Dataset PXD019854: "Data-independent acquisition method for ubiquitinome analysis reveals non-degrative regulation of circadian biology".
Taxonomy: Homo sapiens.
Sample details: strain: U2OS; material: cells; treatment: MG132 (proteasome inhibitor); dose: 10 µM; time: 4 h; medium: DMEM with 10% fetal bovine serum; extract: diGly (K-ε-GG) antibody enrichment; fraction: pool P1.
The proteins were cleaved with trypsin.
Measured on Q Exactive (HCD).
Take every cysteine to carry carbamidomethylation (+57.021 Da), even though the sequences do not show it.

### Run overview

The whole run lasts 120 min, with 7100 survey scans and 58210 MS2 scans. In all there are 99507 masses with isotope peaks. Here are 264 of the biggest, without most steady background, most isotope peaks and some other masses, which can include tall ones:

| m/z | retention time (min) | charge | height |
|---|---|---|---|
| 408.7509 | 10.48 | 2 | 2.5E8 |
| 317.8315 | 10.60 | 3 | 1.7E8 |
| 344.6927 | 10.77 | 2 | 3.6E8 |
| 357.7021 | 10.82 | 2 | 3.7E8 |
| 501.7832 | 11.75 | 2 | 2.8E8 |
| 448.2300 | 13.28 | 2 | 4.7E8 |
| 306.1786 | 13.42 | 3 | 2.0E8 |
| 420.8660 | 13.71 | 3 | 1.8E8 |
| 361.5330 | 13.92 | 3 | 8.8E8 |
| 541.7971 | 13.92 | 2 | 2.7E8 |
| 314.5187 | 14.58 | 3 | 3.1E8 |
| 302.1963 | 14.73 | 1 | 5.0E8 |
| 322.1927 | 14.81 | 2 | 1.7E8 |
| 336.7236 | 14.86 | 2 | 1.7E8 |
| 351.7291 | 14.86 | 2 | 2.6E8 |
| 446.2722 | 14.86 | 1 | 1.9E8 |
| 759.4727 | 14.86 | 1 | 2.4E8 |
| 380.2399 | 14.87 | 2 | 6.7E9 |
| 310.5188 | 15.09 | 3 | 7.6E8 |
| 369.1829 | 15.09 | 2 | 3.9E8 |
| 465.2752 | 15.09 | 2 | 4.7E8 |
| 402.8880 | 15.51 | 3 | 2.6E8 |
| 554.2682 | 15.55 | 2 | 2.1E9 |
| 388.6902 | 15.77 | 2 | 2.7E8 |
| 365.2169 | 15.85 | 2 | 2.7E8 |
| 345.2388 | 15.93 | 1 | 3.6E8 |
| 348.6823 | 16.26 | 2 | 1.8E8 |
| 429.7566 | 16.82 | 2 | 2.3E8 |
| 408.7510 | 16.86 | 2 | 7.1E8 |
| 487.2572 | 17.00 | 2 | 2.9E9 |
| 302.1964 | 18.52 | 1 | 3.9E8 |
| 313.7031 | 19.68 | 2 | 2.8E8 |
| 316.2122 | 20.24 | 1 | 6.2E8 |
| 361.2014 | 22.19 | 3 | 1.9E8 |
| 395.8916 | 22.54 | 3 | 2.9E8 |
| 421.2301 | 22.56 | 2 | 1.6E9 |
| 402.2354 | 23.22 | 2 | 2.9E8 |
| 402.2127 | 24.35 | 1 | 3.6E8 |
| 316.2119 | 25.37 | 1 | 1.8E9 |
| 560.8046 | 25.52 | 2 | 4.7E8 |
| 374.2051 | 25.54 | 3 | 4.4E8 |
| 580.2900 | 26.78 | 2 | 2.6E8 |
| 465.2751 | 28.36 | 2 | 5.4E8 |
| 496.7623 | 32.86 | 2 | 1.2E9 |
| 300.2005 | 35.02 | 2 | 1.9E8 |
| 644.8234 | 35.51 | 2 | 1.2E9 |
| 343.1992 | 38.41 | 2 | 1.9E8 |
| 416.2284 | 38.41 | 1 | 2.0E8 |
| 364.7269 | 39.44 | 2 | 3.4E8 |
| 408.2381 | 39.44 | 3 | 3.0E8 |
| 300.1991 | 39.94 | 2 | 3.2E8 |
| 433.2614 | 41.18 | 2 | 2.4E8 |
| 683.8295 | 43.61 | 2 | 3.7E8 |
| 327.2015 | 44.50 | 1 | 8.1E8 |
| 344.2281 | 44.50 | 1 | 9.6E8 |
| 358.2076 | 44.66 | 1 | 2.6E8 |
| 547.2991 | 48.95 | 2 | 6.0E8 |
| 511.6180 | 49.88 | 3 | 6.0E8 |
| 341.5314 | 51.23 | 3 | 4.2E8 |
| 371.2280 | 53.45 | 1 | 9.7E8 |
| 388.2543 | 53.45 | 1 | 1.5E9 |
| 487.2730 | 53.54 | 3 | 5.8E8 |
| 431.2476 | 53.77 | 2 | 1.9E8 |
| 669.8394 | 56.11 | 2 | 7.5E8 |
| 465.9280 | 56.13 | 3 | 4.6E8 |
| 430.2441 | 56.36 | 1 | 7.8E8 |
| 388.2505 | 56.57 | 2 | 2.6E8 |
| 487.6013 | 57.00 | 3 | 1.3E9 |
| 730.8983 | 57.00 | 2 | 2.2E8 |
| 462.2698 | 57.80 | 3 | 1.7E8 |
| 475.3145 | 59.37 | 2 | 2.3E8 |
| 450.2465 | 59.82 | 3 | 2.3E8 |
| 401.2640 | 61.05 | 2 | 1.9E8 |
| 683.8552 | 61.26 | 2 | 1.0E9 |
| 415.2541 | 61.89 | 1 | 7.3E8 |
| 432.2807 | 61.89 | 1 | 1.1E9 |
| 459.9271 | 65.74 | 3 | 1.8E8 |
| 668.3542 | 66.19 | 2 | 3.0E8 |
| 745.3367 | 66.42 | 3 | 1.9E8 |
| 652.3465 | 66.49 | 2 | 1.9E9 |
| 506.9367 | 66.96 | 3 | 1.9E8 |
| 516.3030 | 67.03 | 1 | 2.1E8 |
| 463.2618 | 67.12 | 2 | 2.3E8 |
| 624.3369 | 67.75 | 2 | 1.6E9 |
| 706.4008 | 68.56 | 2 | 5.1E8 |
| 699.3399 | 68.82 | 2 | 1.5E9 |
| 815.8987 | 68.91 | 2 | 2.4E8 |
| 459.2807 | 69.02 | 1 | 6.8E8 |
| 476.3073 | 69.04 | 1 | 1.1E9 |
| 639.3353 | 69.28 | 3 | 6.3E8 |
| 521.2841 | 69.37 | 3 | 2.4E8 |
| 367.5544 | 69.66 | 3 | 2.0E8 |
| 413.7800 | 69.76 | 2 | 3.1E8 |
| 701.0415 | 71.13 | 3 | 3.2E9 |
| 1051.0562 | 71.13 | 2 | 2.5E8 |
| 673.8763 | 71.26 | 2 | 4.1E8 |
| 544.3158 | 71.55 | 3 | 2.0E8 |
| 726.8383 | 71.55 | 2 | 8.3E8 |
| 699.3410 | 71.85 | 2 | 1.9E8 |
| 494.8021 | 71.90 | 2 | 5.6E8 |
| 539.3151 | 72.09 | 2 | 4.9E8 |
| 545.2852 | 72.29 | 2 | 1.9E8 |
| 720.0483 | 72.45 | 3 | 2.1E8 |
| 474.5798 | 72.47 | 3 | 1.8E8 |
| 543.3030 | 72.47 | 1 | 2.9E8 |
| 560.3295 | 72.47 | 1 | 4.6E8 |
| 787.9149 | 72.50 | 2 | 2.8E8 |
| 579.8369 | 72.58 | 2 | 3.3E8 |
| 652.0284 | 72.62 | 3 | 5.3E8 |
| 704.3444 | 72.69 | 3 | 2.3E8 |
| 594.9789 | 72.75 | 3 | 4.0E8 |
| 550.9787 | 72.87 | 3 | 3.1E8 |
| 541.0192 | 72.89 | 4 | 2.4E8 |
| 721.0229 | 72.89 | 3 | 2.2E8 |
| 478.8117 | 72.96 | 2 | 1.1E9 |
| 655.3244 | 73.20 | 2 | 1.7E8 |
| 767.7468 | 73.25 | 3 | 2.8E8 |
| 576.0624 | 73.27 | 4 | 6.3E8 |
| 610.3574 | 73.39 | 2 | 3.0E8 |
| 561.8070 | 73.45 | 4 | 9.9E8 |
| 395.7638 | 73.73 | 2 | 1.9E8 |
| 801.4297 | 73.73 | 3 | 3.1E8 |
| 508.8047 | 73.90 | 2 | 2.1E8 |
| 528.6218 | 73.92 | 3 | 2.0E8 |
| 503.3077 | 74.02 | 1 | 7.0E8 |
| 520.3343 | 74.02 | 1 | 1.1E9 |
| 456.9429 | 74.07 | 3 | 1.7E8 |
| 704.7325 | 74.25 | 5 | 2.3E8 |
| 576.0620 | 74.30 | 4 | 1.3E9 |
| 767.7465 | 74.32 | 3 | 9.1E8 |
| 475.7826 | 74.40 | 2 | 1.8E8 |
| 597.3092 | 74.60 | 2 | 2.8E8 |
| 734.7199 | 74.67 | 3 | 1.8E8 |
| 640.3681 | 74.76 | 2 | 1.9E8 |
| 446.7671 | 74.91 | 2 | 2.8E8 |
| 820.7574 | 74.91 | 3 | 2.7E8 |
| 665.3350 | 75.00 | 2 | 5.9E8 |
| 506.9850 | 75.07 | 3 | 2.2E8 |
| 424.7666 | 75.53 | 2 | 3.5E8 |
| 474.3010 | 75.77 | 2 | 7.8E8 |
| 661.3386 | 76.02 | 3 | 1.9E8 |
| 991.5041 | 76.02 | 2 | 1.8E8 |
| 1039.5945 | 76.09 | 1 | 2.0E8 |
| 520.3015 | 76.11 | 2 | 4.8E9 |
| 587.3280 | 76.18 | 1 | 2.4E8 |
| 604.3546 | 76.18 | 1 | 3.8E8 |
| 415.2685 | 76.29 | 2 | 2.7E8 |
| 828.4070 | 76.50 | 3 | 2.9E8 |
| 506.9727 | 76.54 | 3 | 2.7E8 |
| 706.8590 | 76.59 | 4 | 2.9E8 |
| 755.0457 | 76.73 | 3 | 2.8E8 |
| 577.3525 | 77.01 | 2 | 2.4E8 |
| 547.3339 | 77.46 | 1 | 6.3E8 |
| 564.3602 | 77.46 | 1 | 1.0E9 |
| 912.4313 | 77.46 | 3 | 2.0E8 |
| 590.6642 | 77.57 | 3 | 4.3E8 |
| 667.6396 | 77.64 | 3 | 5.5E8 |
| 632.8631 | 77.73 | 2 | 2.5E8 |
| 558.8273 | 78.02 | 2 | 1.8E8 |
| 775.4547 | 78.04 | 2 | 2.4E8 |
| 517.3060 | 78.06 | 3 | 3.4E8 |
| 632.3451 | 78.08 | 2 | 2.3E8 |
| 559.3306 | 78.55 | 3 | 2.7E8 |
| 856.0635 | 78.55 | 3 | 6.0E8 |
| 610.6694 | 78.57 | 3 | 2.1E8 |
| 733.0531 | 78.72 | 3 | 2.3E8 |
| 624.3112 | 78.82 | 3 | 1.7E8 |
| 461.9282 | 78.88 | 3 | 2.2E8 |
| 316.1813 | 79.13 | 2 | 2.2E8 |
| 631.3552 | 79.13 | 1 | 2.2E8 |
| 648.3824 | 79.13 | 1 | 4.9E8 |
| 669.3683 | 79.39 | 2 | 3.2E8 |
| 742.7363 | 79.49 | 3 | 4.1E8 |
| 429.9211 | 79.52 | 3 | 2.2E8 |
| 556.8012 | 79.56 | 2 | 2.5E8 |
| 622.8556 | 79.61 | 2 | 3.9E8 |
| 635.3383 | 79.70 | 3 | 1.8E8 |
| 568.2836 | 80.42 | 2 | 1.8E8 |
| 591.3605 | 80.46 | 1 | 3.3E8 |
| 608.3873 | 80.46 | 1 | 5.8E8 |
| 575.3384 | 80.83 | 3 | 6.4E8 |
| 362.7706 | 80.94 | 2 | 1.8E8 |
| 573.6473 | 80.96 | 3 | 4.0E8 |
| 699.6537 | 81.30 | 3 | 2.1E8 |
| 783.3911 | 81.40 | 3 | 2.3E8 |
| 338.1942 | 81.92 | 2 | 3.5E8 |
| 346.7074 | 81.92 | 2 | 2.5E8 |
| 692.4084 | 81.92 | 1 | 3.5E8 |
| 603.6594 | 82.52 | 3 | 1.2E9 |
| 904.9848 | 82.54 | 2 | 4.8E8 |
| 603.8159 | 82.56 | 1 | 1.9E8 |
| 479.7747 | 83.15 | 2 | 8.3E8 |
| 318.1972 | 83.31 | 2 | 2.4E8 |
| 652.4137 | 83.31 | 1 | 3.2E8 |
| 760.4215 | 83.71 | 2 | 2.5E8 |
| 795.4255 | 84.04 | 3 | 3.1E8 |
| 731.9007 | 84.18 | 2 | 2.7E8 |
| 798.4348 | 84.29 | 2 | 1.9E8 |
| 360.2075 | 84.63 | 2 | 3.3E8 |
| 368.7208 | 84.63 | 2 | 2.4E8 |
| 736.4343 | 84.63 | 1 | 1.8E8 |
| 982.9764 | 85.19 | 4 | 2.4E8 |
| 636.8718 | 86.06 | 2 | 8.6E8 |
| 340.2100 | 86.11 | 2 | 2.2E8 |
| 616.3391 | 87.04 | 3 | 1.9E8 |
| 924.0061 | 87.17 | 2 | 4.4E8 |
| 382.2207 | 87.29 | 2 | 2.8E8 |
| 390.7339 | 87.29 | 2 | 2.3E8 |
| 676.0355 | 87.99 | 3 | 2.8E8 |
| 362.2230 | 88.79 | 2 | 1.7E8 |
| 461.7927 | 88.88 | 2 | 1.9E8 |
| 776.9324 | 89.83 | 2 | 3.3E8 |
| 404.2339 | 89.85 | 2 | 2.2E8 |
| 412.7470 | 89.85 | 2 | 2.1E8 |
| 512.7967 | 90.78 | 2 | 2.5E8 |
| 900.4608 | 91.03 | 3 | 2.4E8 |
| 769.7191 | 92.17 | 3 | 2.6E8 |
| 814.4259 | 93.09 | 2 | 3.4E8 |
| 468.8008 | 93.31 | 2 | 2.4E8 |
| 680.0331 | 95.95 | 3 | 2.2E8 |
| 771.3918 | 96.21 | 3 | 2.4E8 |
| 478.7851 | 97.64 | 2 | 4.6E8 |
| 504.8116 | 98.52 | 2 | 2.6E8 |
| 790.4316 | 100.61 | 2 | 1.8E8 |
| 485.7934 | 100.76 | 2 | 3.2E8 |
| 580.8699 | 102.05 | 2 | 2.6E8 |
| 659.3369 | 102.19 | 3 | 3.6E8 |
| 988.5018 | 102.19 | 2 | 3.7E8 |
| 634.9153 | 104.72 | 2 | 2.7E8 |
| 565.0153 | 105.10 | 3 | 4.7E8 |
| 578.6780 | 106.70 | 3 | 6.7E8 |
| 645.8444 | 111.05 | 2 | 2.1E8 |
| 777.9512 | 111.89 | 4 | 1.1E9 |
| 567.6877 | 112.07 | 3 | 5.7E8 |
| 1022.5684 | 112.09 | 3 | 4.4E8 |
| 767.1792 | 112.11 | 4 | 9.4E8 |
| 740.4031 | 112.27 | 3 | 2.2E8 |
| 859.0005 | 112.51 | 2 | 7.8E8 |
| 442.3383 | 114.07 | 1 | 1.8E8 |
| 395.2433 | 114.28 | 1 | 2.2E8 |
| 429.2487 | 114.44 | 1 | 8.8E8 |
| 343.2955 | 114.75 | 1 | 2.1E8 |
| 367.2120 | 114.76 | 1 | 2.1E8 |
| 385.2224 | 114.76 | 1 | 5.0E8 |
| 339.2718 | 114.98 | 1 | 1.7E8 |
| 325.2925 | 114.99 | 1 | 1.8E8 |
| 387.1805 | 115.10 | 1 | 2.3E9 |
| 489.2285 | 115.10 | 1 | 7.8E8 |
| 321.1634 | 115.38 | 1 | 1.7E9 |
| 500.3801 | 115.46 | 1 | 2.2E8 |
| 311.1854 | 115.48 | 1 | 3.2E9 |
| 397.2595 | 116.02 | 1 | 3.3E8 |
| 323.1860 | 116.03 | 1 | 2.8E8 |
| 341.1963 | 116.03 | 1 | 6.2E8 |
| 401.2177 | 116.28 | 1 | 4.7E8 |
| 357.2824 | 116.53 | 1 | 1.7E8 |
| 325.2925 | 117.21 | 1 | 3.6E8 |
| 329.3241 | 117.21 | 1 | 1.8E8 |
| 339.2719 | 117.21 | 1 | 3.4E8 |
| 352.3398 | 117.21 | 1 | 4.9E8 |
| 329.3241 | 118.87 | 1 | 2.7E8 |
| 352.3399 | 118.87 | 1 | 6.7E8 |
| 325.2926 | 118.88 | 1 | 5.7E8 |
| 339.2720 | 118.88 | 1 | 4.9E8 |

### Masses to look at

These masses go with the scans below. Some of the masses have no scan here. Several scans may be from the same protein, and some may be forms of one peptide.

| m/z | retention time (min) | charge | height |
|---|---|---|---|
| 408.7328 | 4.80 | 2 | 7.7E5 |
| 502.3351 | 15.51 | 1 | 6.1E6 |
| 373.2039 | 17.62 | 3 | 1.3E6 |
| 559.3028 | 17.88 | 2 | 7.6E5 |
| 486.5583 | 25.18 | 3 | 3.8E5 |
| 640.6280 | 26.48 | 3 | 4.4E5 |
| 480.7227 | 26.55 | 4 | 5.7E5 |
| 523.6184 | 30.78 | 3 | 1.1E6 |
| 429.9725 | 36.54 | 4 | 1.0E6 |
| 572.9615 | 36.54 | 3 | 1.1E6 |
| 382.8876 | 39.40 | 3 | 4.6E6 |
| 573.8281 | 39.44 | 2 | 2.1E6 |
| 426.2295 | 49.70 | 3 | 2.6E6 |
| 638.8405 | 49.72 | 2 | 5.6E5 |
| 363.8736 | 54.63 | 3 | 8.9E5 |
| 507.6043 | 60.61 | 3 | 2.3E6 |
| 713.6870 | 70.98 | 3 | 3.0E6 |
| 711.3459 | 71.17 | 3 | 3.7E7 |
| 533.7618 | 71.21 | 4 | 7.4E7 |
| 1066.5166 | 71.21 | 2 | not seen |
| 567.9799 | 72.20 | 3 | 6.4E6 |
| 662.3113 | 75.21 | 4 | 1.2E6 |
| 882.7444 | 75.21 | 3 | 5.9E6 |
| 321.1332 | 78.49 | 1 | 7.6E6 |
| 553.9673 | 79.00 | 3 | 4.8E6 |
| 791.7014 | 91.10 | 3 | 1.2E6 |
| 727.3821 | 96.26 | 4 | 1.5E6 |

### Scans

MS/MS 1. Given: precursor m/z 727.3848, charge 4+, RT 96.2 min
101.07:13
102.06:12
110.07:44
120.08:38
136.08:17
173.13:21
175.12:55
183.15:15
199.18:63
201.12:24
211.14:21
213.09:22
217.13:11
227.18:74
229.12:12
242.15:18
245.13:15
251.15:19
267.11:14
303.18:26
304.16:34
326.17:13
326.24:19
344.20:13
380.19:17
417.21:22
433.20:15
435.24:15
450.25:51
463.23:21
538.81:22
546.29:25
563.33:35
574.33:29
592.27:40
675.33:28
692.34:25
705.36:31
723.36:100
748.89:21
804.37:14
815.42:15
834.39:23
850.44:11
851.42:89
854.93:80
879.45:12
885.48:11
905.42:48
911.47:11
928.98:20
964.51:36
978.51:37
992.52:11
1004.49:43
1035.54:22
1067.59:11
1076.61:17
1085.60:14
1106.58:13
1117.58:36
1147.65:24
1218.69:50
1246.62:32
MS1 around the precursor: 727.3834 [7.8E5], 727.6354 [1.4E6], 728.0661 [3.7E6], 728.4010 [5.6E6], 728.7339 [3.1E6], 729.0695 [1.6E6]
Sequence: IPFVK[+114.0429]ADLSIPDLHEIVTEELEER
Estimated confidence: very high, 99%
From: Ral GTPase-activating protein subunit beta (RALGAPB, Q86X10)
Ion assignments: 175.12 = y1, 304.16 = y2, 433.20 = y3, 546.29 = y4, 675.33 = y5, 804.37 = y6, 905.42 = y7, 1004.49 = y8, 1117.58 = y9, 1246.62 = y10, 692.34 = y11 2+, 748.89 = y12 2+, 854.93 = y14 2+, 911.47 = y15 2+, 850.44 = y21 3+, 211.14 = b2, 885.48 = b7, 1085.60 = b9, 1067.59 = b9-H2O, 183.15 = a2, 326.17 = int IPD, 344.20 = int PFV, 380.19 = int LHE, 463.23 = int PDLH, 592.27 = int PDLHE, 705.36 = int PDLHEI, 102.06 = immonium E, 110.07 = immonium H, 120.08 = immonium F

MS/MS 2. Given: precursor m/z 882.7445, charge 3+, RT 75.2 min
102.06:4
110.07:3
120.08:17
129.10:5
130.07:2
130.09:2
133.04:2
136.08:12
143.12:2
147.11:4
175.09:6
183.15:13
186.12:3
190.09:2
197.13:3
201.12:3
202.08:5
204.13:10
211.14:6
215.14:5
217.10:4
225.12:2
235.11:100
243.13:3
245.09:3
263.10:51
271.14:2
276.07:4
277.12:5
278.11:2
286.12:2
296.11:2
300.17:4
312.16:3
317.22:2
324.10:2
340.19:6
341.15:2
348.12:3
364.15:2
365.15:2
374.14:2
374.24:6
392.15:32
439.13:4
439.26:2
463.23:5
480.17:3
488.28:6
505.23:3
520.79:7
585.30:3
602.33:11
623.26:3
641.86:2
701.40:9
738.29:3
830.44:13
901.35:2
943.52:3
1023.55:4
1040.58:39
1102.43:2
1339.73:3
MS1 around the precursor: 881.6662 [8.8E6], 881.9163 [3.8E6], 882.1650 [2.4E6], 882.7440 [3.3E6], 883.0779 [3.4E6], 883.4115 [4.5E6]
Sequence: DFELSNYDCYGK[+114.0429]PIEVNNGLGK
Estimated confidence: very high, 99%
From: Glycine receptor subunit beta (GLRB, P48167)
Ion assignments: 147.11 = y1, 204.13 = y2, 317.22 = y3, 374.24 = y4, 488.28 = y5, 602.33 = y6, 701.40 = y7, 830.44 = y8, 943.52 = y9, 1040.58 = y10, 520.79 = y10 2+, 641.86 = y11 2+, 1339.73 = y12, 263.10 = b2, 392.15 = b3, 505.23 = b4, 129.10 = y1-H2O, 130.09 = y1-NH3, 186.12 = y2-H2O, 585.30 = y6-NH3, 1023.55 = y10-NH3, 245.09 = b2-H2O, 374.14 = b3-H2O, 235.11 = a2, 364.15 = a3, 183.15 = int PI-CO, 201.12 = int LS, 202.08 = int SN, 211.14 = int PI, 215.14 = int EL-CO, 225.12 = int EL-H2O, 243.13 = int EL, 276.07 = int DC, 277.12 = int FE, 278.11 = int NY, 286.12 = int NNG, 296.11 = int CY-CO, 300.17 = int GK[+114.0429], 324.10 = int CY, 340.19 = int PIE, 365.15 = int SNY, 439.13 = int YDC, 439.26 = int PIEV, 463.23 = int YGK[+114.0429], 480.17 = int SNYD, 623.26 = int CYGK[+114.0429], 102.06 = immonium E, 120.08 = immonium F, 133.04 = immonium C(cam), 136.08 = immonium Y

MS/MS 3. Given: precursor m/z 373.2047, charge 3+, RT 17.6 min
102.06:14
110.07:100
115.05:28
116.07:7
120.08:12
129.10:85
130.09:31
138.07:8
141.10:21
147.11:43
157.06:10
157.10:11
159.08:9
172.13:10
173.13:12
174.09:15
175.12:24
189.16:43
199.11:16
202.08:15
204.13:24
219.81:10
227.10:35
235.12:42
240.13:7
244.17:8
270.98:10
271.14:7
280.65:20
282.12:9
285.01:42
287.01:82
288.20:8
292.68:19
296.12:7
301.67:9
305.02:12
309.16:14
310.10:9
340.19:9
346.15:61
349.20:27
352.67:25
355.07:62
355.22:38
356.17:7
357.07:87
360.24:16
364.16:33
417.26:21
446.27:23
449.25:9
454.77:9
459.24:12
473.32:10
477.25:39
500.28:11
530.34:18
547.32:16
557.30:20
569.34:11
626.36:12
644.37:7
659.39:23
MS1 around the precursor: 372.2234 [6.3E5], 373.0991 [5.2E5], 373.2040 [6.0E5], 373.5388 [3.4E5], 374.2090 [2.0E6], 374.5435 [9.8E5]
Sequence: NSTGVEIK[+114.0429]R
Estimated confidence: high, 90%
From: CCR4-NOT transcription complex subunit 11 (CNOT11, Q9UKZ1)
Ion assignments: 175.12 = y1, 417.26 = y2, 530.34 = y3, 659.39 = y4, 202.08 = b2, 174.09 = a2, 102.06 = immonium E

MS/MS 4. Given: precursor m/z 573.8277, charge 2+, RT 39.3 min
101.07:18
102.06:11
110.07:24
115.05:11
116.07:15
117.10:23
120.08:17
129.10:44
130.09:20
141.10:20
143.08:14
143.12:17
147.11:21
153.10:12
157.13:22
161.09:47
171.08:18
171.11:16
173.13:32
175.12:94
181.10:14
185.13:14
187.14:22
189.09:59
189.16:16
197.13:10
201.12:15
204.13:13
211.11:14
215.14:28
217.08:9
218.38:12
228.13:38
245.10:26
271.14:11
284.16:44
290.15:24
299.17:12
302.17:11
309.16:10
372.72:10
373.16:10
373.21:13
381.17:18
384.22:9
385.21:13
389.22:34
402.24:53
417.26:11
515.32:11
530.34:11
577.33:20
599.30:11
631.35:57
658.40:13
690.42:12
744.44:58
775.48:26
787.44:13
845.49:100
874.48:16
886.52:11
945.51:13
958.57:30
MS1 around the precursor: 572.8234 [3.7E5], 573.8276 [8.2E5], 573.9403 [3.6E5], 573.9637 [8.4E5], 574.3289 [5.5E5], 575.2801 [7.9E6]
Sequence: TSLTLK[+114.0429]VDR
Estimated confidence: very high, 99%
From: Ubiquitin carboxyl-terminal hydrolase 54 (USP54, Q70EL1)
Ion assignments: 175.12 = y1, 290.15 = y2, 389.22 = y3, 631.35 = y4, 744.44 = y5, 372.72 = y5 2+, 845.49 = y6, 958.57 = y7, 189.09 = b2, 302.17 = b3, 171.08 = b2-H2O, 284.16 = b3-H2O, 385.21 = b4-H2O, 161.09 = a2, 173.13 = int SL-CO, 187.14 = int LT-CO, 197.13 = int LT-H2O, 201.12 = int SL, 215.14 = int LT

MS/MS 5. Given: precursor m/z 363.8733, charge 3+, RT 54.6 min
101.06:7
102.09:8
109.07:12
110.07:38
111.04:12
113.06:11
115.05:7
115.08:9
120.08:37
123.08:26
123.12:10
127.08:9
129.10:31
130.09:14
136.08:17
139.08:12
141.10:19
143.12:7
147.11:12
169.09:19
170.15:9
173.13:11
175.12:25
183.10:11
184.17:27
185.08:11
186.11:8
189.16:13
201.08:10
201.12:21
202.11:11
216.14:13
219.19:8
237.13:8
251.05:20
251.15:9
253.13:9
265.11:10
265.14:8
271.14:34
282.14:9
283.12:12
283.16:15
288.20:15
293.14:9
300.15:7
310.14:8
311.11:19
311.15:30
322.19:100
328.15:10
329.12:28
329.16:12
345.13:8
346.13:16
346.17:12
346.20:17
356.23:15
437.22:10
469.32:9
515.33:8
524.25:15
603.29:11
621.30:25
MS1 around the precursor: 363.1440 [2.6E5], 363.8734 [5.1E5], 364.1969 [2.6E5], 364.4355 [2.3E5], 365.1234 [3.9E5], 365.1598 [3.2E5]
Sequence: LK[+114.0429]LPSDFR
Estimated confidence: very high, 99%
From: Glycine receptor subunit beta (GLRB, P48167)
Ion assignments: 175.12 = y1, 322.19 = y2, 437.22 = y3, 524.25 = y4, 621.30 = y5, 311.15 = y5 2+, 356.23 = b2, 469.32 = b3, 603.29 = y5-H2O, 120.08 = immonium F

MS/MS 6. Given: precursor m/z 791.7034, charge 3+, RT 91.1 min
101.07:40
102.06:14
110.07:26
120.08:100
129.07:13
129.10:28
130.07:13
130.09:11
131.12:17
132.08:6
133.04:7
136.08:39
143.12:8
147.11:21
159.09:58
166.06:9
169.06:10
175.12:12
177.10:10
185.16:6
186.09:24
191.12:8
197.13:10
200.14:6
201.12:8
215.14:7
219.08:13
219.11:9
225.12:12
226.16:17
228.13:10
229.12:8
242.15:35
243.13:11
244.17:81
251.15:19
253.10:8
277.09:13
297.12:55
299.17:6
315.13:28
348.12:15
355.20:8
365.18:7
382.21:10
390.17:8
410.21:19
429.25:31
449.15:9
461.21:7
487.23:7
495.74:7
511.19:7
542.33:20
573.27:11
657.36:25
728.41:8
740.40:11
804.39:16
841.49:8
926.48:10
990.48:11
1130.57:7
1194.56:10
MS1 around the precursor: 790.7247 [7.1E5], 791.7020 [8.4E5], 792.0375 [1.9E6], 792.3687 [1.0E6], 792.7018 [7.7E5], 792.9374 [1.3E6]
Sequence: EGQLYAM[+15.9949]ELQGFWM[+15.9949]DIGQPK
Estimated confidence: high, 90%
From: Mannose-1-phosphate guanylyltransferase catalytic subunit beta (GMPPB, Q9Y5P6)
Ion assignments: 147.11 = y1, 244.17 = y2, 429.25 = y4, 542.33 = y5, 657.36 = y6, 804.39 = y7, 990.48 = y8, 495.74 = y8 2+, 1194.56 = y10, 315.13 = b3, 129.10 = y1-H2O, 130.09 = y1-NH3, 226.16 = y2-H2O, 355.20 = y3-NH3, 740.40 = y7-CH4SO, 926.48 = y8-CH4SO, 487.23 = y8-NH3 2+, 1130.57 = y10-CH4SO, 169.06 = b2-H2O, 297.12 = b3-H2O, 410.21 = b4-H2O, 573.27 = b5-H2O, 102.06 = a1, 186.09 = int GQ, 201.12 = int DI-CO, 215.14 = int EL-CO, 219.08 = int AM[+15.9949], 225.12 = int EL-H2O, 229.12 = int DI, 242.15 = int QL, 243.13 = int EL, 277.09 = int M[+15.9949]E, 299.17 = int GQL, 348.12 = int AM[+15.9949]E, 390.17 = int M[+15.9949]EL, 449.15 = int WM[+15.9949]D, 461.21 = int AM[+15.9949]EL, 511.19 = int YAM[+15.9949]E, 101.07 = immonium Q, 120.08 = immonium F, 136.08 = immonium Y, 159.09 = immonium W

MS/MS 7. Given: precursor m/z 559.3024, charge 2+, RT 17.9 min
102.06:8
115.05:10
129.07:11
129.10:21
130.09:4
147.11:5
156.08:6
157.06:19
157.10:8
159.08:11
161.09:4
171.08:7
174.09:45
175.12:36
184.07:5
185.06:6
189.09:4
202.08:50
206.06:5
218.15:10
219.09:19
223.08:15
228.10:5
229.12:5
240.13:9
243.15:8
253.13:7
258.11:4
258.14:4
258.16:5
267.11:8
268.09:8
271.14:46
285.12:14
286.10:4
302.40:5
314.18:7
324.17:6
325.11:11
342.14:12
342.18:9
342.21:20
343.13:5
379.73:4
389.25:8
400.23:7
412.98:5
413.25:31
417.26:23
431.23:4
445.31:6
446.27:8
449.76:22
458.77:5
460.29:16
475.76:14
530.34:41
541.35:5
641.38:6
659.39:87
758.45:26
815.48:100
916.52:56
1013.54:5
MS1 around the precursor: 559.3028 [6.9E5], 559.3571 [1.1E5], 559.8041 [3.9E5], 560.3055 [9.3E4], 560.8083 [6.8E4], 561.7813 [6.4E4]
Same neutral mass as scan 3, at another charge and at about the same time. Shared peaks include scan 3's b2, y1, y2, y3 and y4.
Sequence: NSTGVEIK[+114.0429]R
Estimated confidence: very high, 99%
From: CCR4-NOT transcription complex subunit 11 (CNOT11, Q9UKZ1)
Ion assignments: 175.12 = y1, 417.26 = y2, 530.34 = y3, 659.39 = y4, 758.45 = y5, 379.73 = y5 2+, 815.48 = y6, 916.52 = y7, 458.77 = y7 2+, 202.08 = b2, 400.23 = y2-NH3, 641.38 = y4-H2O, 449.76 = y7-H2O 2+, 184.07 = b2-H2O, 185.06 = b2-NH3, 285.12 = b3-H2O, 286.10 = b3-NH3, 342.14 = b4-H2O, 343.13 = b4-NH3, 174.09 = a2, 129.10 = int GV-CO, 157.10 = int GV, 159.08 = int TG, 161.09 = int ST-CO, 171.08 = int ST-H2O, 189.09 = int ST, 229.12 = int VE, 240.13 = int TGV-H2O, 258.14 = int TGV, 102.06 = immonium E

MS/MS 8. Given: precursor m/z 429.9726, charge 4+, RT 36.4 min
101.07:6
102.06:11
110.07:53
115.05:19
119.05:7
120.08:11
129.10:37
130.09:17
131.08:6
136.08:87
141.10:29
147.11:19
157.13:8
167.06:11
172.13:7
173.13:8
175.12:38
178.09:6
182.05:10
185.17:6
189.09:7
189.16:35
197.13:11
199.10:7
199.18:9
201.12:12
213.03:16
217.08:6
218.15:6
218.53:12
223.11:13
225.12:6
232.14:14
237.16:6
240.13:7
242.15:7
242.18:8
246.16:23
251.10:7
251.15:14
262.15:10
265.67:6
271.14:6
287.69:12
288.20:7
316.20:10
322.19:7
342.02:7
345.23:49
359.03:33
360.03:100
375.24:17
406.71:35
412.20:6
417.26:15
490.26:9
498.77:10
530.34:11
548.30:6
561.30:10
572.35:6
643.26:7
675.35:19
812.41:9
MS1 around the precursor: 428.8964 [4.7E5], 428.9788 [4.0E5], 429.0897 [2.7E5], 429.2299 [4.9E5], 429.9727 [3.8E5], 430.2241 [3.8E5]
Sequence: YSEK[+114.0429]VAIHNADLSR
Estimated confidence: very high, 99%
From: Disks large homolog 5 (DLG5, Q8TDM6)
Ion assignments: 175.12 = y1, 262.15 = y2, 375.24 = y3, 490.26 = y4, 561.30 = y5, 675.35 = y6, 812.41 = y7, 406.71 = y7 2+, 498.77 = y9 2+, 548.30 = y10 2+, 251.10 = b2, 223.11 = a2, 322.19 = int AIH, 102.06 = immonium E, 110.07 = immonium H, 136.08 = immonium Y

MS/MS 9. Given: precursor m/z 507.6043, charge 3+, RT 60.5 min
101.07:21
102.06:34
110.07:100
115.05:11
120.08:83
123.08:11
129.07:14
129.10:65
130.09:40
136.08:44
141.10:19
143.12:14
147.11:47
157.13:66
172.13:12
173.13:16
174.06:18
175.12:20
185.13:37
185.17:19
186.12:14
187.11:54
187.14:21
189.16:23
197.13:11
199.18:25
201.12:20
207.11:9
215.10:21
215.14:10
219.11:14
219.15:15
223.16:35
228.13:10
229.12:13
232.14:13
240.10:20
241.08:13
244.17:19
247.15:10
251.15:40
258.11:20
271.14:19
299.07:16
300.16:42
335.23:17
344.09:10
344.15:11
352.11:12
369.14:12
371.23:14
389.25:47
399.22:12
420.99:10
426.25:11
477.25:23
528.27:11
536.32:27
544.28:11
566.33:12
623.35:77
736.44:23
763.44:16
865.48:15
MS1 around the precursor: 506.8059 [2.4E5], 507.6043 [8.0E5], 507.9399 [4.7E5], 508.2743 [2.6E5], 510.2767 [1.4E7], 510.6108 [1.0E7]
Sequence: LADVEQELSFK[+114.0429]K
Estimated confidence: very high, 99%
From: Disks large homolog 5 (DLG5, Q8TDM6)
Ion assignments: 147.11 = y1, 389.25 = y2, 536.32 = y3, 623.35 = y4, 736.44 = y5, 865.48 = y6, 185.13 = b2, 300.16 = b3, 399.22 = b4, 528.27 = b5, 129.10 = y1-H2O, 130.09 = y1-NH3, 157.13 = a2, 371.23 = a4, 344.15 = int DVE, 477.25 = int SFK[+114.0429], 101.07 = immonium Q, 102.06 = immonium E, 120.08 = immonium F

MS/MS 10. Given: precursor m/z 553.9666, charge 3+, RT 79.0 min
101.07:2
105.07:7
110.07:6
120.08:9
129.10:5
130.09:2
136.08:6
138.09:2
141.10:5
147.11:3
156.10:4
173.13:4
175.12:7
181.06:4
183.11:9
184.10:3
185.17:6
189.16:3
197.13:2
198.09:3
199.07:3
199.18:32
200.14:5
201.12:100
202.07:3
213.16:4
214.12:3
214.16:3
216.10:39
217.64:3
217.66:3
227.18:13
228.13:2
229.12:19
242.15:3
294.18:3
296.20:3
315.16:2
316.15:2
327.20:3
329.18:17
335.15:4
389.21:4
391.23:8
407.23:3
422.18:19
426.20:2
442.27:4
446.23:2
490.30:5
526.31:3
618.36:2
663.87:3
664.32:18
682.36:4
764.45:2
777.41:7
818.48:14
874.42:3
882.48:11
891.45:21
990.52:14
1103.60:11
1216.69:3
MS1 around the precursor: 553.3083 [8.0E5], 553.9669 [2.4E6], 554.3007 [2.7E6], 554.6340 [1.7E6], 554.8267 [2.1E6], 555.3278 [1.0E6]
Sequence: DLSQILVNIK[+114.0429]SCR
Estimated confidence: very high, 99%
From: Enhancer of polycomb homolog 1 (EPC1, Q9H2F5)
Ion assignments: 175.12 = y1, 335.15 = y2, 422.18 = y3, 664.32 = y4, 777.41 = y5, 389.21 = y5 2+, 891.45 = y6, 446.23 = y6 2+, 990.52 = y7, 1103.60 = y8, 1216.69 = y9, 229.12 = b2, 316.15 = b3, 874.42 = y6-NH3, 663.87 = y10-H2O 2+, 426.20 = b4-H2O, 201.12 = a2, 185.17 = int LV-CO, 198.09 = int SQ-H2O, 199.18 = int IL-CO, 200.14 = int NI-CO, 213.16 = int LV, 214.12 = int VN, 214.16 = int QI-CO, 216.10 = int SQ, 227.18 = int IL, 228.13 = int NI, 242.15 = int QI, 327.20 = int LVN, 329.18 = int LSQ, 442.27 = int LSQI, 101.07 = immonium Q

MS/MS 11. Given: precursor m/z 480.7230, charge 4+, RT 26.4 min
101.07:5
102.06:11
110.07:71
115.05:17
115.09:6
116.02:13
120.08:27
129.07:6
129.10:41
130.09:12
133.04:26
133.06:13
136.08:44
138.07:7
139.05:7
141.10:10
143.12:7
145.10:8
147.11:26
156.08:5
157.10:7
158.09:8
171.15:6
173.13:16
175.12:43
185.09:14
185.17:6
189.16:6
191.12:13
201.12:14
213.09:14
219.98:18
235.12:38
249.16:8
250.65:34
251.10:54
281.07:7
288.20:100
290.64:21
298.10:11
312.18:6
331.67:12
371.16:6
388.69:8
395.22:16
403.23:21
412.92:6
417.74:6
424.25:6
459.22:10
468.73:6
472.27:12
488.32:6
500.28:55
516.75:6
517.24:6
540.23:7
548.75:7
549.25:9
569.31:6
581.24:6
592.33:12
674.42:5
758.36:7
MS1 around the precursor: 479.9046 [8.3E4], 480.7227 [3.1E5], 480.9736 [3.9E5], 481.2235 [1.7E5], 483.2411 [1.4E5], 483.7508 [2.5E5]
Sequence: HPSK[+114.0429]PDPSGECNPDLR
Estimated confidence: high, 90%
From: Histone-binding protein RBBP4 (RBBP4, Q09028)
Ion assignments: 175.12 = y1, 288.20 = y2, 403.23 = y3, 500.28 = y4, 250.65 = y4 2+, 235.12 = b2, 388.69 = b6 2+, 158.09 = y1-NH3, 758.36 = b6-H2O, 371.16 = int PSGE, 102.06 = immonium E, 110.07 = immonium H, 133.04 = immonium C(cam)

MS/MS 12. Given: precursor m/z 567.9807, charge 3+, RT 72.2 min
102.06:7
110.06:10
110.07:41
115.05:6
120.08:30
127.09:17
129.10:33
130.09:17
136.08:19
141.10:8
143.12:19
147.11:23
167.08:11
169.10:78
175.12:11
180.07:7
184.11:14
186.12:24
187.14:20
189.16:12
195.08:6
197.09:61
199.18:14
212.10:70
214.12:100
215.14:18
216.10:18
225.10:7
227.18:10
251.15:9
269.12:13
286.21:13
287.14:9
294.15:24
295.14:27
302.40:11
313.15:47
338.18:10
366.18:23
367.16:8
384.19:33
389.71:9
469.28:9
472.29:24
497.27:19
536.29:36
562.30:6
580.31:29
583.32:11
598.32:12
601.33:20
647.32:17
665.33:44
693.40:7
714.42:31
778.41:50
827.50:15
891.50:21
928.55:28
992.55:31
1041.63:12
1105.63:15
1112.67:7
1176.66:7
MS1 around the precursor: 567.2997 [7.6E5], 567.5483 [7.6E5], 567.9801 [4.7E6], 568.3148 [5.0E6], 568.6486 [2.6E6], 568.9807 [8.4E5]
Sequence: VNPNTALTLLEK[+114.0429]M[+15.9949]K
Estimated confidence: very high, 99%
From: Exocyst complex component 6 (EXOC6, Q8TAG9)
Ion assignments: 147.11 = y1, 294.15 = y2, 536.29 = y3, 665.33 = y4, 778.41 = y5, 389.71 = y5 2+, 891.50 = y6, 992.55 = y7, 1105.63 = y8, 1176.66 = y9, 214.12 = b2, 129.10 = y1-H2O, 130.09 = y1-NH3, 472.29 = y3-CH4SO, 601.33 = y4-CH4SO, 647.32 = y4-H2O, 714.42 = y5-CH4SO, 827.50 = y6-CH4SO, 928.55 = y7-CH4SO, 1041.63 = y8-CH4SO, 1112.67 = y9-CH4SO, 197.09 = b2-NH3, 186.12 = a2, 562.30 = precursor-NH3 3+, 269.12 = int NTA-H2O, 287.14 = int NTA, 295.14 = int PNT-H2O, 313.15 = int PNT, 384.19 = int PNTA, 497.27 = int PNTAL, 598.32 = int PNTALT, 102.06 = immonium E

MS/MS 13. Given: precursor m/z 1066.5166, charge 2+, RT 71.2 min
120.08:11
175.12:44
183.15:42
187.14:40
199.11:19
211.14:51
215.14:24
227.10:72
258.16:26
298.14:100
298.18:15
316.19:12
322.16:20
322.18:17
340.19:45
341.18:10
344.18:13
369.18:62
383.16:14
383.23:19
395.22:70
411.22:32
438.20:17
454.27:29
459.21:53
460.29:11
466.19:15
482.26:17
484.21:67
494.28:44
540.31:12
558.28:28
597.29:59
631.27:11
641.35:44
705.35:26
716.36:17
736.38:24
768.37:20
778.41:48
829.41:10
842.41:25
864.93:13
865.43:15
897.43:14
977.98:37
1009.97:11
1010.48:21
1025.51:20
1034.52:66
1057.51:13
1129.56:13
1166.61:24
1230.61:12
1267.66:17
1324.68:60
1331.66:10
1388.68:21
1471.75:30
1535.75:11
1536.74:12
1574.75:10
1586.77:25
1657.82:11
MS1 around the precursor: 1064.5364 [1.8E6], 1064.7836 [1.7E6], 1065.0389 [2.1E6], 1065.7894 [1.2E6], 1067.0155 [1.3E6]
Sequence: LPEAADFGTTSSLHFVHM[+15.9949]R
Estimated confidence: very high, 99%
From: G-rich sequence factor 1 (GRSF1, Q12849)
Ion assignments: 175.12 = y1, 322.16 = y2, 459.21 = y3, 558.28 = y4, 705.35 = y5, 842.41 = y6, 1129.56 = y9, 1230.61 = y10, 1331.66 = y11, 1388.68 = y12, 1535.75 = y13, 768.37 = y13 2+, 1009.97 = y18 2+, 211.14 = b2, 340.19 = b3, 411.22 = b4, 482.26 = b5, 597.29 = b6, 1574.75 = b15, 258.16 = y2-CH4SO, 395.22 = y3-CH4SO, 494.28 = y4-CH4SO, 641.35 = y5-CH4SO, 778.41 = y6-CH4SO, 1166.61 = y10-CH4SO, 1267.66 = y11-CH4SO, 1324.68 = y12-CH4SO, 1471.75 = y13-CH4SO, 736.38 = y13-CH4SO 2+, 1586.77 = y14-CH4SO, 1657.82 = y15-CH4SO, 977.98 = y18-CH4SO 2+, 322.18 = b3-H2O, 183.15 = a2, 383.23 = a4, 454.27 = a5, 1034.52 = precursor-CH4SO 2+, 1057.51 = precursor-H2O 2+, 298.14 = int PEA, 369.18 = int PEAA, 484.21 = int PEAAD, 631.27 = int PEAADF, 120.08 = immonium F, 1010.48 = y18 2+ isotope, 1536.74 = y13 isotope

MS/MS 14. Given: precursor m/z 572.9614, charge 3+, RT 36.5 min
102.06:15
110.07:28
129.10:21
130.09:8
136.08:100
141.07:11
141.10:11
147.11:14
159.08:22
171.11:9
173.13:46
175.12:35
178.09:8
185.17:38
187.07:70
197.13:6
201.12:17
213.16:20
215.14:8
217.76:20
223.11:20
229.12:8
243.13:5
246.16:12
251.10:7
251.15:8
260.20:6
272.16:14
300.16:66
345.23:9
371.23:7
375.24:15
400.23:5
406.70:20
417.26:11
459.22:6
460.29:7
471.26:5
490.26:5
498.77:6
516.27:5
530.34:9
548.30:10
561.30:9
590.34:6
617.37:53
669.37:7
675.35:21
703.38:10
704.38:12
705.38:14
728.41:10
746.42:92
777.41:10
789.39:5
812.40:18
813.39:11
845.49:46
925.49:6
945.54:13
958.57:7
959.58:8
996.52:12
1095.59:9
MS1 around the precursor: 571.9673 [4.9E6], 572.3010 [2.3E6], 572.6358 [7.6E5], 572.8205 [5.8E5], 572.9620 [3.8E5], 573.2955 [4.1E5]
Same neutral mass as scan 8, in a different charge state and at about the same time. The peaks in common include that scan's y3, y4, y5, y6, y7, y7 2+, y9 2+ and y10 2+.
Sequence: YSEK[+114.0429]VAIHNADLSR
Estimated confidence: very high, 99%
From: Disks large homolog 5 (DLG5, Q8TDM6)
Ion assignments: 175.12 = y1, 375.24 = y3, 490.26 = y4, 561.30 = y5, 675.35 = y6, 812.40 = y7, 406.70 = y7 2+, 925.49 = y8, 996.52 = y9, 498.77 = y9 2+, 1095.59 = y10, 548.30 = y10 2+, 669.37 = y11 2+, 777.41 = y13 2+, 251.10 = b2, 223.11 = a2, 300.16 = int ADL, 459.22 = int SEK[+114.0429], 471.26 = int EK[+114.0429]V, 102.06 = immonium E, 110.07 = immonium H, 136.08 = immonium Y

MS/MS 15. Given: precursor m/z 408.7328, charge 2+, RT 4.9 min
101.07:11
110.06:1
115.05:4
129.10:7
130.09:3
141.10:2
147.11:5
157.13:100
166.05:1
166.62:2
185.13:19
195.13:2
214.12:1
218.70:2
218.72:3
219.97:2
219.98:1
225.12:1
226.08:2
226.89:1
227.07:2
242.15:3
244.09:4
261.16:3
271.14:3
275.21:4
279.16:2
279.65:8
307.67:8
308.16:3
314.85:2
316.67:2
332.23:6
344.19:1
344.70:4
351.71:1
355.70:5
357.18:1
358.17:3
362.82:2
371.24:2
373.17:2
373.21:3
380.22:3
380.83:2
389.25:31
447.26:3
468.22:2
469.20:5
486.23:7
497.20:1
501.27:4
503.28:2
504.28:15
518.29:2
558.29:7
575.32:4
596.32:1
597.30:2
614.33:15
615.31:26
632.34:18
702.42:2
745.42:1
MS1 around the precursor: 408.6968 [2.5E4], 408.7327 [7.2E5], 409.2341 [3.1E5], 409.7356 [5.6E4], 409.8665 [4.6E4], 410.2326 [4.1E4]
Sequence: IAGDANKK
Estimated confidence: moderate, 70%
Lower-ranked matches: AIGDANKK - very low, 10%
From: Disks large homolog 5 (DLG5, Q8TDM6), if the peptide is right
Ion assignments (top candidate): 147.11 = y1, 275.21 = y2, 389.25 = y3, 575.32 = y5, 632.34 = y6, 316.67 = y6 2+, 185.13 = b2, 242.15 = b3, 357.18 = b4, 129.10 = y1-H2O, 130.09 = y1-NH3, 371.24 = y3-H2O, 558.29 = y5-NH3, 279.16 = y5-H2O 2+, 279.65 = y5-NH3 2+, 614.33 = y6-H2O, 615.31 = y6-NH3, 307.67 = y6-H2O 2+, 308.16 = y6-NH3 2+, 157.13 = a2, 244.09 = int AGD

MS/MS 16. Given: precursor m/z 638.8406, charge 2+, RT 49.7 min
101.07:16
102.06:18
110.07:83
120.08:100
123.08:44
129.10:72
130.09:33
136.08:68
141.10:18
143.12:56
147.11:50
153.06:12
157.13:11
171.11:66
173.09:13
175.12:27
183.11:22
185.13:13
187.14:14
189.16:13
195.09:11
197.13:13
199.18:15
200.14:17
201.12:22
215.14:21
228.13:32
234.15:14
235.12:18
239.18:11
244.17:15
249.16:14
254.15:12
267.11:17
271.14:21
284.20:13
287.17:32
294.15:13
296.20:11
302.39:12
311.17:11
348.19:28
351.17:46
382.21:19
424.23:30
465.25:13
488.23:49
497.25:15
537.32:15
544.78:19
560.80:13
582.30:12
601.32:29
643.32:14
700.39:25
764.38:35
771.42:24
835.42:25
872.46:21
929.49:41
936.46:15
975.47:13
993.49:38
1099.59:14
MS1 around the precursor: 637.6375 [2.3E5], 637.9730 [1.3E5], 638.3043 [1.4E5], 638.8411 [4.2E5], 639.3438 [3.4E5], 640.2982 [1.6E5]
Sequence: LGLGTAYIHGM[+15.9949]K
Estimated confidence: very high, 99%
From: Dolichol-phosphate mannosyltransferase subunit 1 (DPM1, O60762)
Ion assignments: 147.11 = y1, 294.15 = y2, 351.17 = y3, 488.23 = y4, 601.32 = y5, 764.38 = y6, 835.42 = y7, 936.46 = y8, 993.49 = y9, 497.25 = y9 2+, 582.30 = y11 2+, 171.11 = b2, 284.20 = b3, 129.10 = y1-H2O, 130.09 = y1-NH3, 287.17 = y3-CH4SO, 424.23 = y4-CH4SO, 537.32 = y5-CH4SO, 771.42 = y7-CH4SO, 872.46 = y8-CH4SO, 929.49 = y9-CH4SO, 975.47 = y9-H2O, 465.25 = y9-CH4SO 2+, 544.78 = y10-H2O 2+, 1099.59 = y11-CH4SO, 143.12 = a2, 173.09 = int TA, 195.09 = int HG, 228.13 = int GLG, 348.19 = int AYI, 110.07 = immonium H, 136.08 = immonium Y

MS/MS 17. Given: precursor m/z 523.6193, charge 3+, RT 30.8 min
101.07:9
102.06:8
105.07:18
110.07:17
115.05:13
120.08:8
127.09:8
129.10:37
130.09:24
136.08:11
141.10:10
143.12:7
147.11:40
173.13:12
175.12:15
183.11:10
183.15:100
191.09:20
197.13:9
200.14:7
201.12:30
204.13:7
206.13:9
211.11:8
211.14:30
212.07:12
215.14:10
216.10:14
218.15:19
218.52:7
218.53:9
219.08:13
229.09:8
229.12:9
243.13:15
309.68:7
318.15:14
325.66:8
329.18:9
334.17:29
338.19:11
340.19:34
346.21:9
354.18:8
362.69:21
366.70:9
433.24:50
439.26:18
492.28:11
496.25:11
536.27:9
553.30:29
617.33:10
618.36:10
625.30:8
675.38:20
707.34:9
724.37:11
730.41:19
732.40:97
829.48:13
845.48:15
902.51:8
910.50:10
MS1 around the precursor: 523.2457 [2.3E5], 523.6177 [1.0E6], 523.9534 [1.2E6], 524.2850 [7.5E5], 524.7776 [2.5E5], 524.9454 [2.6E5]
Sequence: PIEVNNGLGK[+114.0429]SQAK
Estimated confidence: very high, 99%
From: Glycine receptor subunit beta (GLRB, P48167)
Ion assignments: 147.11 = y1, 218.15 = y2, 346.21 = y3, 433.24 = y4, 675.38 = y5, 338.19 = y5 2+, 732.40 = y6, 366.70 = y6 2+, 845.48 = y7, 902.51 = y8, 211.14 = b2, 340.19 = b3, 439.26 = b4, 553.30 = b5, 724.37 = b7, 129.10 = y1-H2O, 130.09 = y1-NH3, 200.14 = y2-H2O, 201.12 = y2-NH3, 329.18 = y3-NH3, 536.27 = b5-NH3, 707.34 = b7-NH3, 183.15 = a2, 211.11 = int EV-H2O, 215.14 = int IE-CO, 216.10 = int SQ, 229.09 = int NN, 229.12 = int EV, 243.13 = int IE, 101.07 = immonium Q, 102.06 = immonium E

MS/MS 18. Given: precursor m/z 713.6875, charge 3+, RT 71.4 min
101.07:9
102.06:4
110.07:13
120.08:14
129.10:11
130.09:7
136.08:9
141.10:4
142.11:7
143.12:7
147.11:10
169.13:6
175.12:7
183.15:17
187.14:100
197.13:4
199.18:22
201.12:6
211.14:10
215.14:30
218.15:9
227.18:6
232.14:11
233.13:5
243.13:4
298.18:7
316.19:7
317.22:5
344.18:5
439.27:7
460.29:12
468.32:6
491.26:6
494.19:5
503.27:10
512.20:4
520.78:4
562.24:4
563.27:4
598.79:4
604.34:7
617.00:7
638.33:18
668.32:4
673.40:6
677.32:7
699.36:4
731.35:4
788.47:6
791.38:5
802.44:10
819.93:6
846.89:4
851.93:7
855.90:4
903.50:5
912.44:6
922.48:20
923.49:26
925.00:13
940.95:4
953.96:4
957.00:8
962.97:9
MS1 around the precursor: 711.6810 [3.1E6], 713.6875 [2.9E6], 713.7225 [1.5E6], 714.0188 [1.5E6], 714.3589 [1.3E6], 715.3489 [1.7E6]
Sequence: unknown

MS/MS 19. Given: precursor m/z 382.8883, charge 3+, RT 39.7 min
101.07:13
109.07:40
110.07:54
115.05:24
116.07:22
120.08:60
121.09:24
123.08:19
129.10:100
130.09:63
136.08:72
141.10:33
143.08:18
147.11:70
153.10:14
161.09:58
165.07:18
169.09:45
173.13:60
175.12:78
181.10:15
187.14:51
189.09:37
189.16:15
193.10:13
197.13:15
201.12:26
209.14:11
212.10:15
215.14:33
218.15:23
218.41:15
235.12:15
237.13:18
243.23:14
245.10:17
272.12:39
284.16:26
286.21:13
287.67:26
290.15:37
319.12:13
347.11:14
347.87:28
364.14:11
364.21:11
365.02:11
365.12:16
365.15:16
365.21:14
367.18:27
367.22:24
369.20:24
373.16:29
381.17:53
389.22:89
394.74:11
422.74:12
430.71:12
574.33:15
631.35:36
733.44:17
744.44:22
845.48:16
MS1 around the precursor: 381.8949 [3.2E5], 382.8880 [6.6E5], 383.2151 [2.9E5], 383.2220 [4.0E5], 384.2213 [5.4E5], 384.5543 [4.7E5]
The same neutral mass as scan 4, in a different charge state and at about the same time. Recurring here: scan 4's b2, y1, y2, y3, y4, y5 and y6.
Sequence: TSLTLK[+114.0429]VDR
Estimated confidence: very high, 99%
From: Ubiquitin carboxyl-terminal hydrolase 54 (USP54, Q70EL1)
Ion assignments: 175.12 = y1, 290.15 = y2, 389.22 = y3, 631.35 = y4, 744.44 = y5, 845.48 = y6, 189.09 = b2, 284.16 = b3-H2O, 161.09 = a2

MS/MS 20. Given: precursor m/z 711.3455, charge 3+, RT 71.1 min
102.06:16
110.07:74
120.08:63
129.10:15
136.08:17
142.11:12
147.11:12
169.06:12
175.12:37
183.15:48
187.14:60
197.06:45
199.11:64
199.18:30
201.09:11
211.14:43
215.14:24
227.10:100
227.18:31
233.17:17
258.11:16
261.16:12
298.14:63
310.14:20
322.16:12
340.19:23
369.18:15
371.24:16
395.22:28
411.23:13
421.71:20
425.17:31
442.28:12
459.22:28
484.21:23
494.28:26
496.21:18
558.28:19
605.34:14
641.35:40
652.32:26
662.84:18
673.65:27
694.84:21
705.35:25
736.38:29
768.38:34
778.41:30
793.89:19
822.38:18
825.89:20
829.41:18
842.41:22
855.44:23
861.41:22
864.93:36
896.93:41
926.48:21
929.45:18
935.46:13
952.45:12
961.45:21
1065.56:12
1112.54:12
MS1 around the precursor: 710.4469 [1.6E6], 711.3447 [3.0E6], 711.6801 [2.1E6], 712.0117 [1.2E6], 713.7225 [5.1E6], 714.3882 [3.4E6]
Same neutral mass as scan 13, in a different charge state and at about the same time. Recurring here: that scan's b4, y1, y2, y3, y4, y5, y6 and y13 2+.
Sequence: LPEAADFGTTSSLHFVHM[+15.9949]R
Estimated confidence: very high, 99%
From: G-rich sequence factor 1 (GRSF1, Q12849)
Ion assignments: 175.12 = y1, 322.16 = y2, 459.22 = y3, 558.28 = y4, 705.35 = y5, 842.41 = y6, 421.71 = y6 2+, 694.84 = y12 2+, 768.38 = y13 2+, 825.89 = y14 2+, 861.41 = y15 2+, 896.93 = y16 2+, 961.45 = y17 2+, 673.65 = y18 3+, 211.14 = b2, 340.19 = b3, 411.23 = b4, 395.22 = y3-CH4SO, 494.28 = y4-CH4SO, 641.35 = y5-CH4SO, 778.41 = y6-CH4SO, 1065.56 = y9-CH4SO, 1112.54 = y9-NH3, 662.84 = y12-CH4SO 2+, 736.38 = y13-CH4SO 2+, 793.89 = y14-CH4SO 2+, 829.41 = y15-CH4SO 2+, 864.93 = y16-CH4SO 2+, 929.45 = y17-CH4SO 2+, 952.45 = y17-H2O 2+, 183.15 = a2, 258.11 = int AAD, 298.14 = int PEA, 369.18 = int PEAA, 484.21 = int PEAAD, 102.06 = immonium E, 110.07 = immonium H, 120.08 = immonium F

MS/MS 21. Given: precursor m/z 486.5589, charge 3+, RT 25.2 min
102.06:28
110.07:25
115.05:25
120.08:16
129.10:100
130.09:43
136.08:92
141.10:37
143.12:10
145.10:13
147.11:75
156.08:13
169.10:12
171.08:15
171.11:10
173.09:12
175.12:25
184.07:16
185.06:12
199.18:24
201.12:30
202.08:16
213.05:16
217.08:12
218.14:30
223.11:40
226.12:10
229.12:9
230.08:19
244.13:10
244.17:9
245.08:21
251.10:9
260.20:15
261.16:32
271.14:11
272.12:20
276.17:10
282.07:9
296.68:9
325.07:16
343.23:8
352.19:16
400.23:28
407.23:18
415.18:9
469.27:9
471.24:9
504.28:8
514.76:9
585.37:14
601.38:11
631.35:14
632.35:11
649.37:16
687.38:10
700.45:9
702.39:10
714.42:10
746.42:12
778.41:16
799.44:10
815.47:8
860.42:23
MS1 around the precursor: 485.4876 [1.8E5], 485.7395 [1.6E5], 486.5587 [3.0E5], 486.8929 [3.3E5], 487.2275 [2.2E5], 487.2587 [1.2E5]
Sequence: NDEASYEK[+114.0429]M[+15.9949]LK
Estimated confidence: very high, 99%
From: Enhancer of polycomb homolog 1 (EPC1, Q9H2F5) (or a close relative)
Ion assignments: 147.11 = y1, 260.20 = y2, 407.23 = y3, 649.37 = y4, 778.41 = y5, 471.24 = y6 2+, 514.76 = y7 2+, 230.08 = b2, 129.10 = y1-H2O, 130.09 = y1-NH3, 343.23 = y3-CH4SO, 585.37 = y4-CH4SO, 632.35 = y4-NH3, 714.42 = y5-CH4SO, 213.05 = b2-NH3, 202.08 = a2, 102.06 = immonium E, 136.08 = immonium Y

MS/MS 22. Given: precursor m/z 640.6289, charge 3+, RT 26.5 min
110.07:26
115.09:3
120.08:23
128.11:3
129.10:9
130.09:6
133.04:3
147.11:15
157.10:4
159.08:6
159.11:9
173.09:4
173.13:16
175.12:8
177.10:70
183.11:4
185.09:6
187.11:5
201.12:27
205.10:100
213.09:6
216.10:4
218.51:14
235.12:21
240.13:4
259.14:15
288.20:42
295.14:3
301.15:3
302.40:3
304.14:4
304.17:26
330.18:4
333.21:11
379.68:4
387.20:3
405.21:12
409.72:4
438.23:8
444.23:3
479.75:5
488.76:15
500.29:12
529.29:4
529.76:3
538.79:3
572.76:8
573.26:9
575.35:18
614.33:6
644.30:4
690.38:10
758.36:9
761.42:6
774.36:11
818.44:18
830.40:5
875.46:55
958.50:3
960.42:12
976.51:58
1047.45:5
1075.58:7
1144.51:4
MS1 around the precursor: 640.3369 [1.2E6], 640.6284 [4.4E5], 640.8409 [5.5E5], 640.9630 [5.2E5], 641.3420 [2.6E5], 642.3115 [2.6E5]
The same neutral mass as scan 11, at another charge and at about the same time. Shared peaks include scan 11's b2, y1, y2 and y4.
Sequence: HPSK[+114.0429]PDPSGECNPDLR
Estimated confidence: very high, 99%
From: Histone-binding protein RBBP4 (RBBP4, Q09028)
Ion assignments: 175.12 = y1, 288.20 = y2, 500.29 = y4, 614.33 = y5, 774.36 = y6, 960.42 = y8, 1047.45 = y9, 1144.51 = y10, 572.76 = y10 2+, 235.12 = b2, 304.14 = b3-H2O, 758.36 = b6-H2O, 379.68 = b6-H2O 2+, 110.07 = immonium H, 133.04 = immonium C(cam), 573.26 = y10 2+ isotope

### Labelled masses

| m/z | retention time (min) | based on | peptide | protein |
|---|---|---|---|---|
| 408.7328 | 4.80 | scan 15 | IAGDANKK (uncertain) | DLG5, if the peptide is right |
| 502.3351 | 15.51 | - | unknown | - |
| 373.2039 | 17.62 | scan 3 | NSTGVEIK[+114.0429]R | CNOT11 |
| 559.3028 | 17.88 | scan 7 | NSTGVEIK[+114.0429]R | CNOT11 |
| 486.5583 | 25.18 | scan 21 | NDEASYEK[+114.0429]M[+15.9949]LK | EPC1 (or a close relative) |
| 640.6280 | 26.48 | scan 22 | HPSK[+114.0429]PDPSGECNPDLR | RBBP4 |
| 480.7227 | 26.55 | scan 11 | HPSK[+114.0429]PDPSGECNPDLR | RBBP4 |
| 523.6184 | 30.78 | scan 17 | PIEVNNGLGK[+114.0429]SQAK | GLRB |
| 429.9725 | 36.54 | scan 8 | YSEK[+114.0429]VAIHNADLSR | DLG5 |
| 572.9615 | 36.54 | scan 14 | YSEK[+114.0429]VAIHNADLSR | DLG5 |
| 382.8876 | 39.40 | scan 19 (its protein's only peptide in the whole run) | TSLTLK[+114.0429]VDR | USP54 (rests on one peptide) |
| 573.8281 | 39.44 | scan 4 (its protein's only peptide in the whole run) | TSLTLK[+114.0429]VDR | USP54 (rests on one peptide) |
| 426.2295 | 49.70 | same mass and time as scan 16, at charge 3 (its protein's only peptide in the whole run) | LGLGTAYIHGM[+15.9949]K | DPM1 (rests on one peptide) |
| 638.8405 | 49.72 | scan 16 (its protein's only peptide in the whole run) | LGLGTAYIHGM[+15.9949]K | DPM1 (rests on one peptide) |
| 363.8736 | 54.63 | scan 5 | LK[+114.0429]LPSDFR | GLRB |
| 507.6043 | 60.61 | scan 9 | LADVEQELSFK[+114.0429]K | DLG5 |
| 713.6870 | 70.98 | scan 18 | unknown | - |
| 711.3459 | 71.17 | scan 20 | LPEAADFGTTSSLHFVHM[+15.9949]R | GRSF1 |
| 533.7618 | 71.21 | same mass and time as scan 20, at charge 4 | LPEAADFGTTSSLHFVHM[+15.9949]R | GRSF1 |
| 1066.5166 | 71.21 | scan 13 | LPEAADFGTTSSLHFVHM[+15.9949]R | GRSF1 |
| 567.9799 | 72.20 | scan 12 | VNPNTALTLLEK[+114.0429]M[+15.9949]K | EXOC6 |
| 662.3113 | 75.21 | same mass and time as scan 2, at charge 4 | DFELSNYDCYGK[+114.0429]PIEVNNGLGK | GLRB |
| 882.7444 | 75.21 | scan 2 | DFELSNYDCYGK[+114.0429]PIEVNNGLGK | GLRB |
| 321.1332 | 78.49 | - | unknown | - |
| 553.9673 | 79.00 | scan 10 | DLSQILVNIK[+114.0429]SCR | EPC1 |
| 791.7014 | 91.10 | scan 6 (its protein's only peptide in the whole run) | EGQLYAM[+15.9949]ELQGFWM[+15.9949]DIGQPK | GMPPB (rests on one peptide) |
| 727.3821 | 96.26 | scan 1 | IPFVK[+114.0429]ADLSIPDLHEIVTEELEER | RALGAPB |

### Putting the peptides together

- Scans 2, 5 and 17: 3 peptides of Glycine receptor subunit beta (GLRB, P48167). These scans cover residues 116-123 and 429-454 of its 497 residues.
- Scans 8, 9 and 14: 2 peptides of Disks large homolog 5 (DLG5, Q8TDM6). These scans cover residues 324-337 and 1605-1616 of its 1919 residues. Scan 15 may belong here too.
- Scans 10 and 21: 2 peptides of Enhancer of polycomb homolog 1 (EPC1, Q9H2F5). These scans cover residues 226-236 and 513-525 of its 836 residues. 1 of the peptides could also come from a close relative.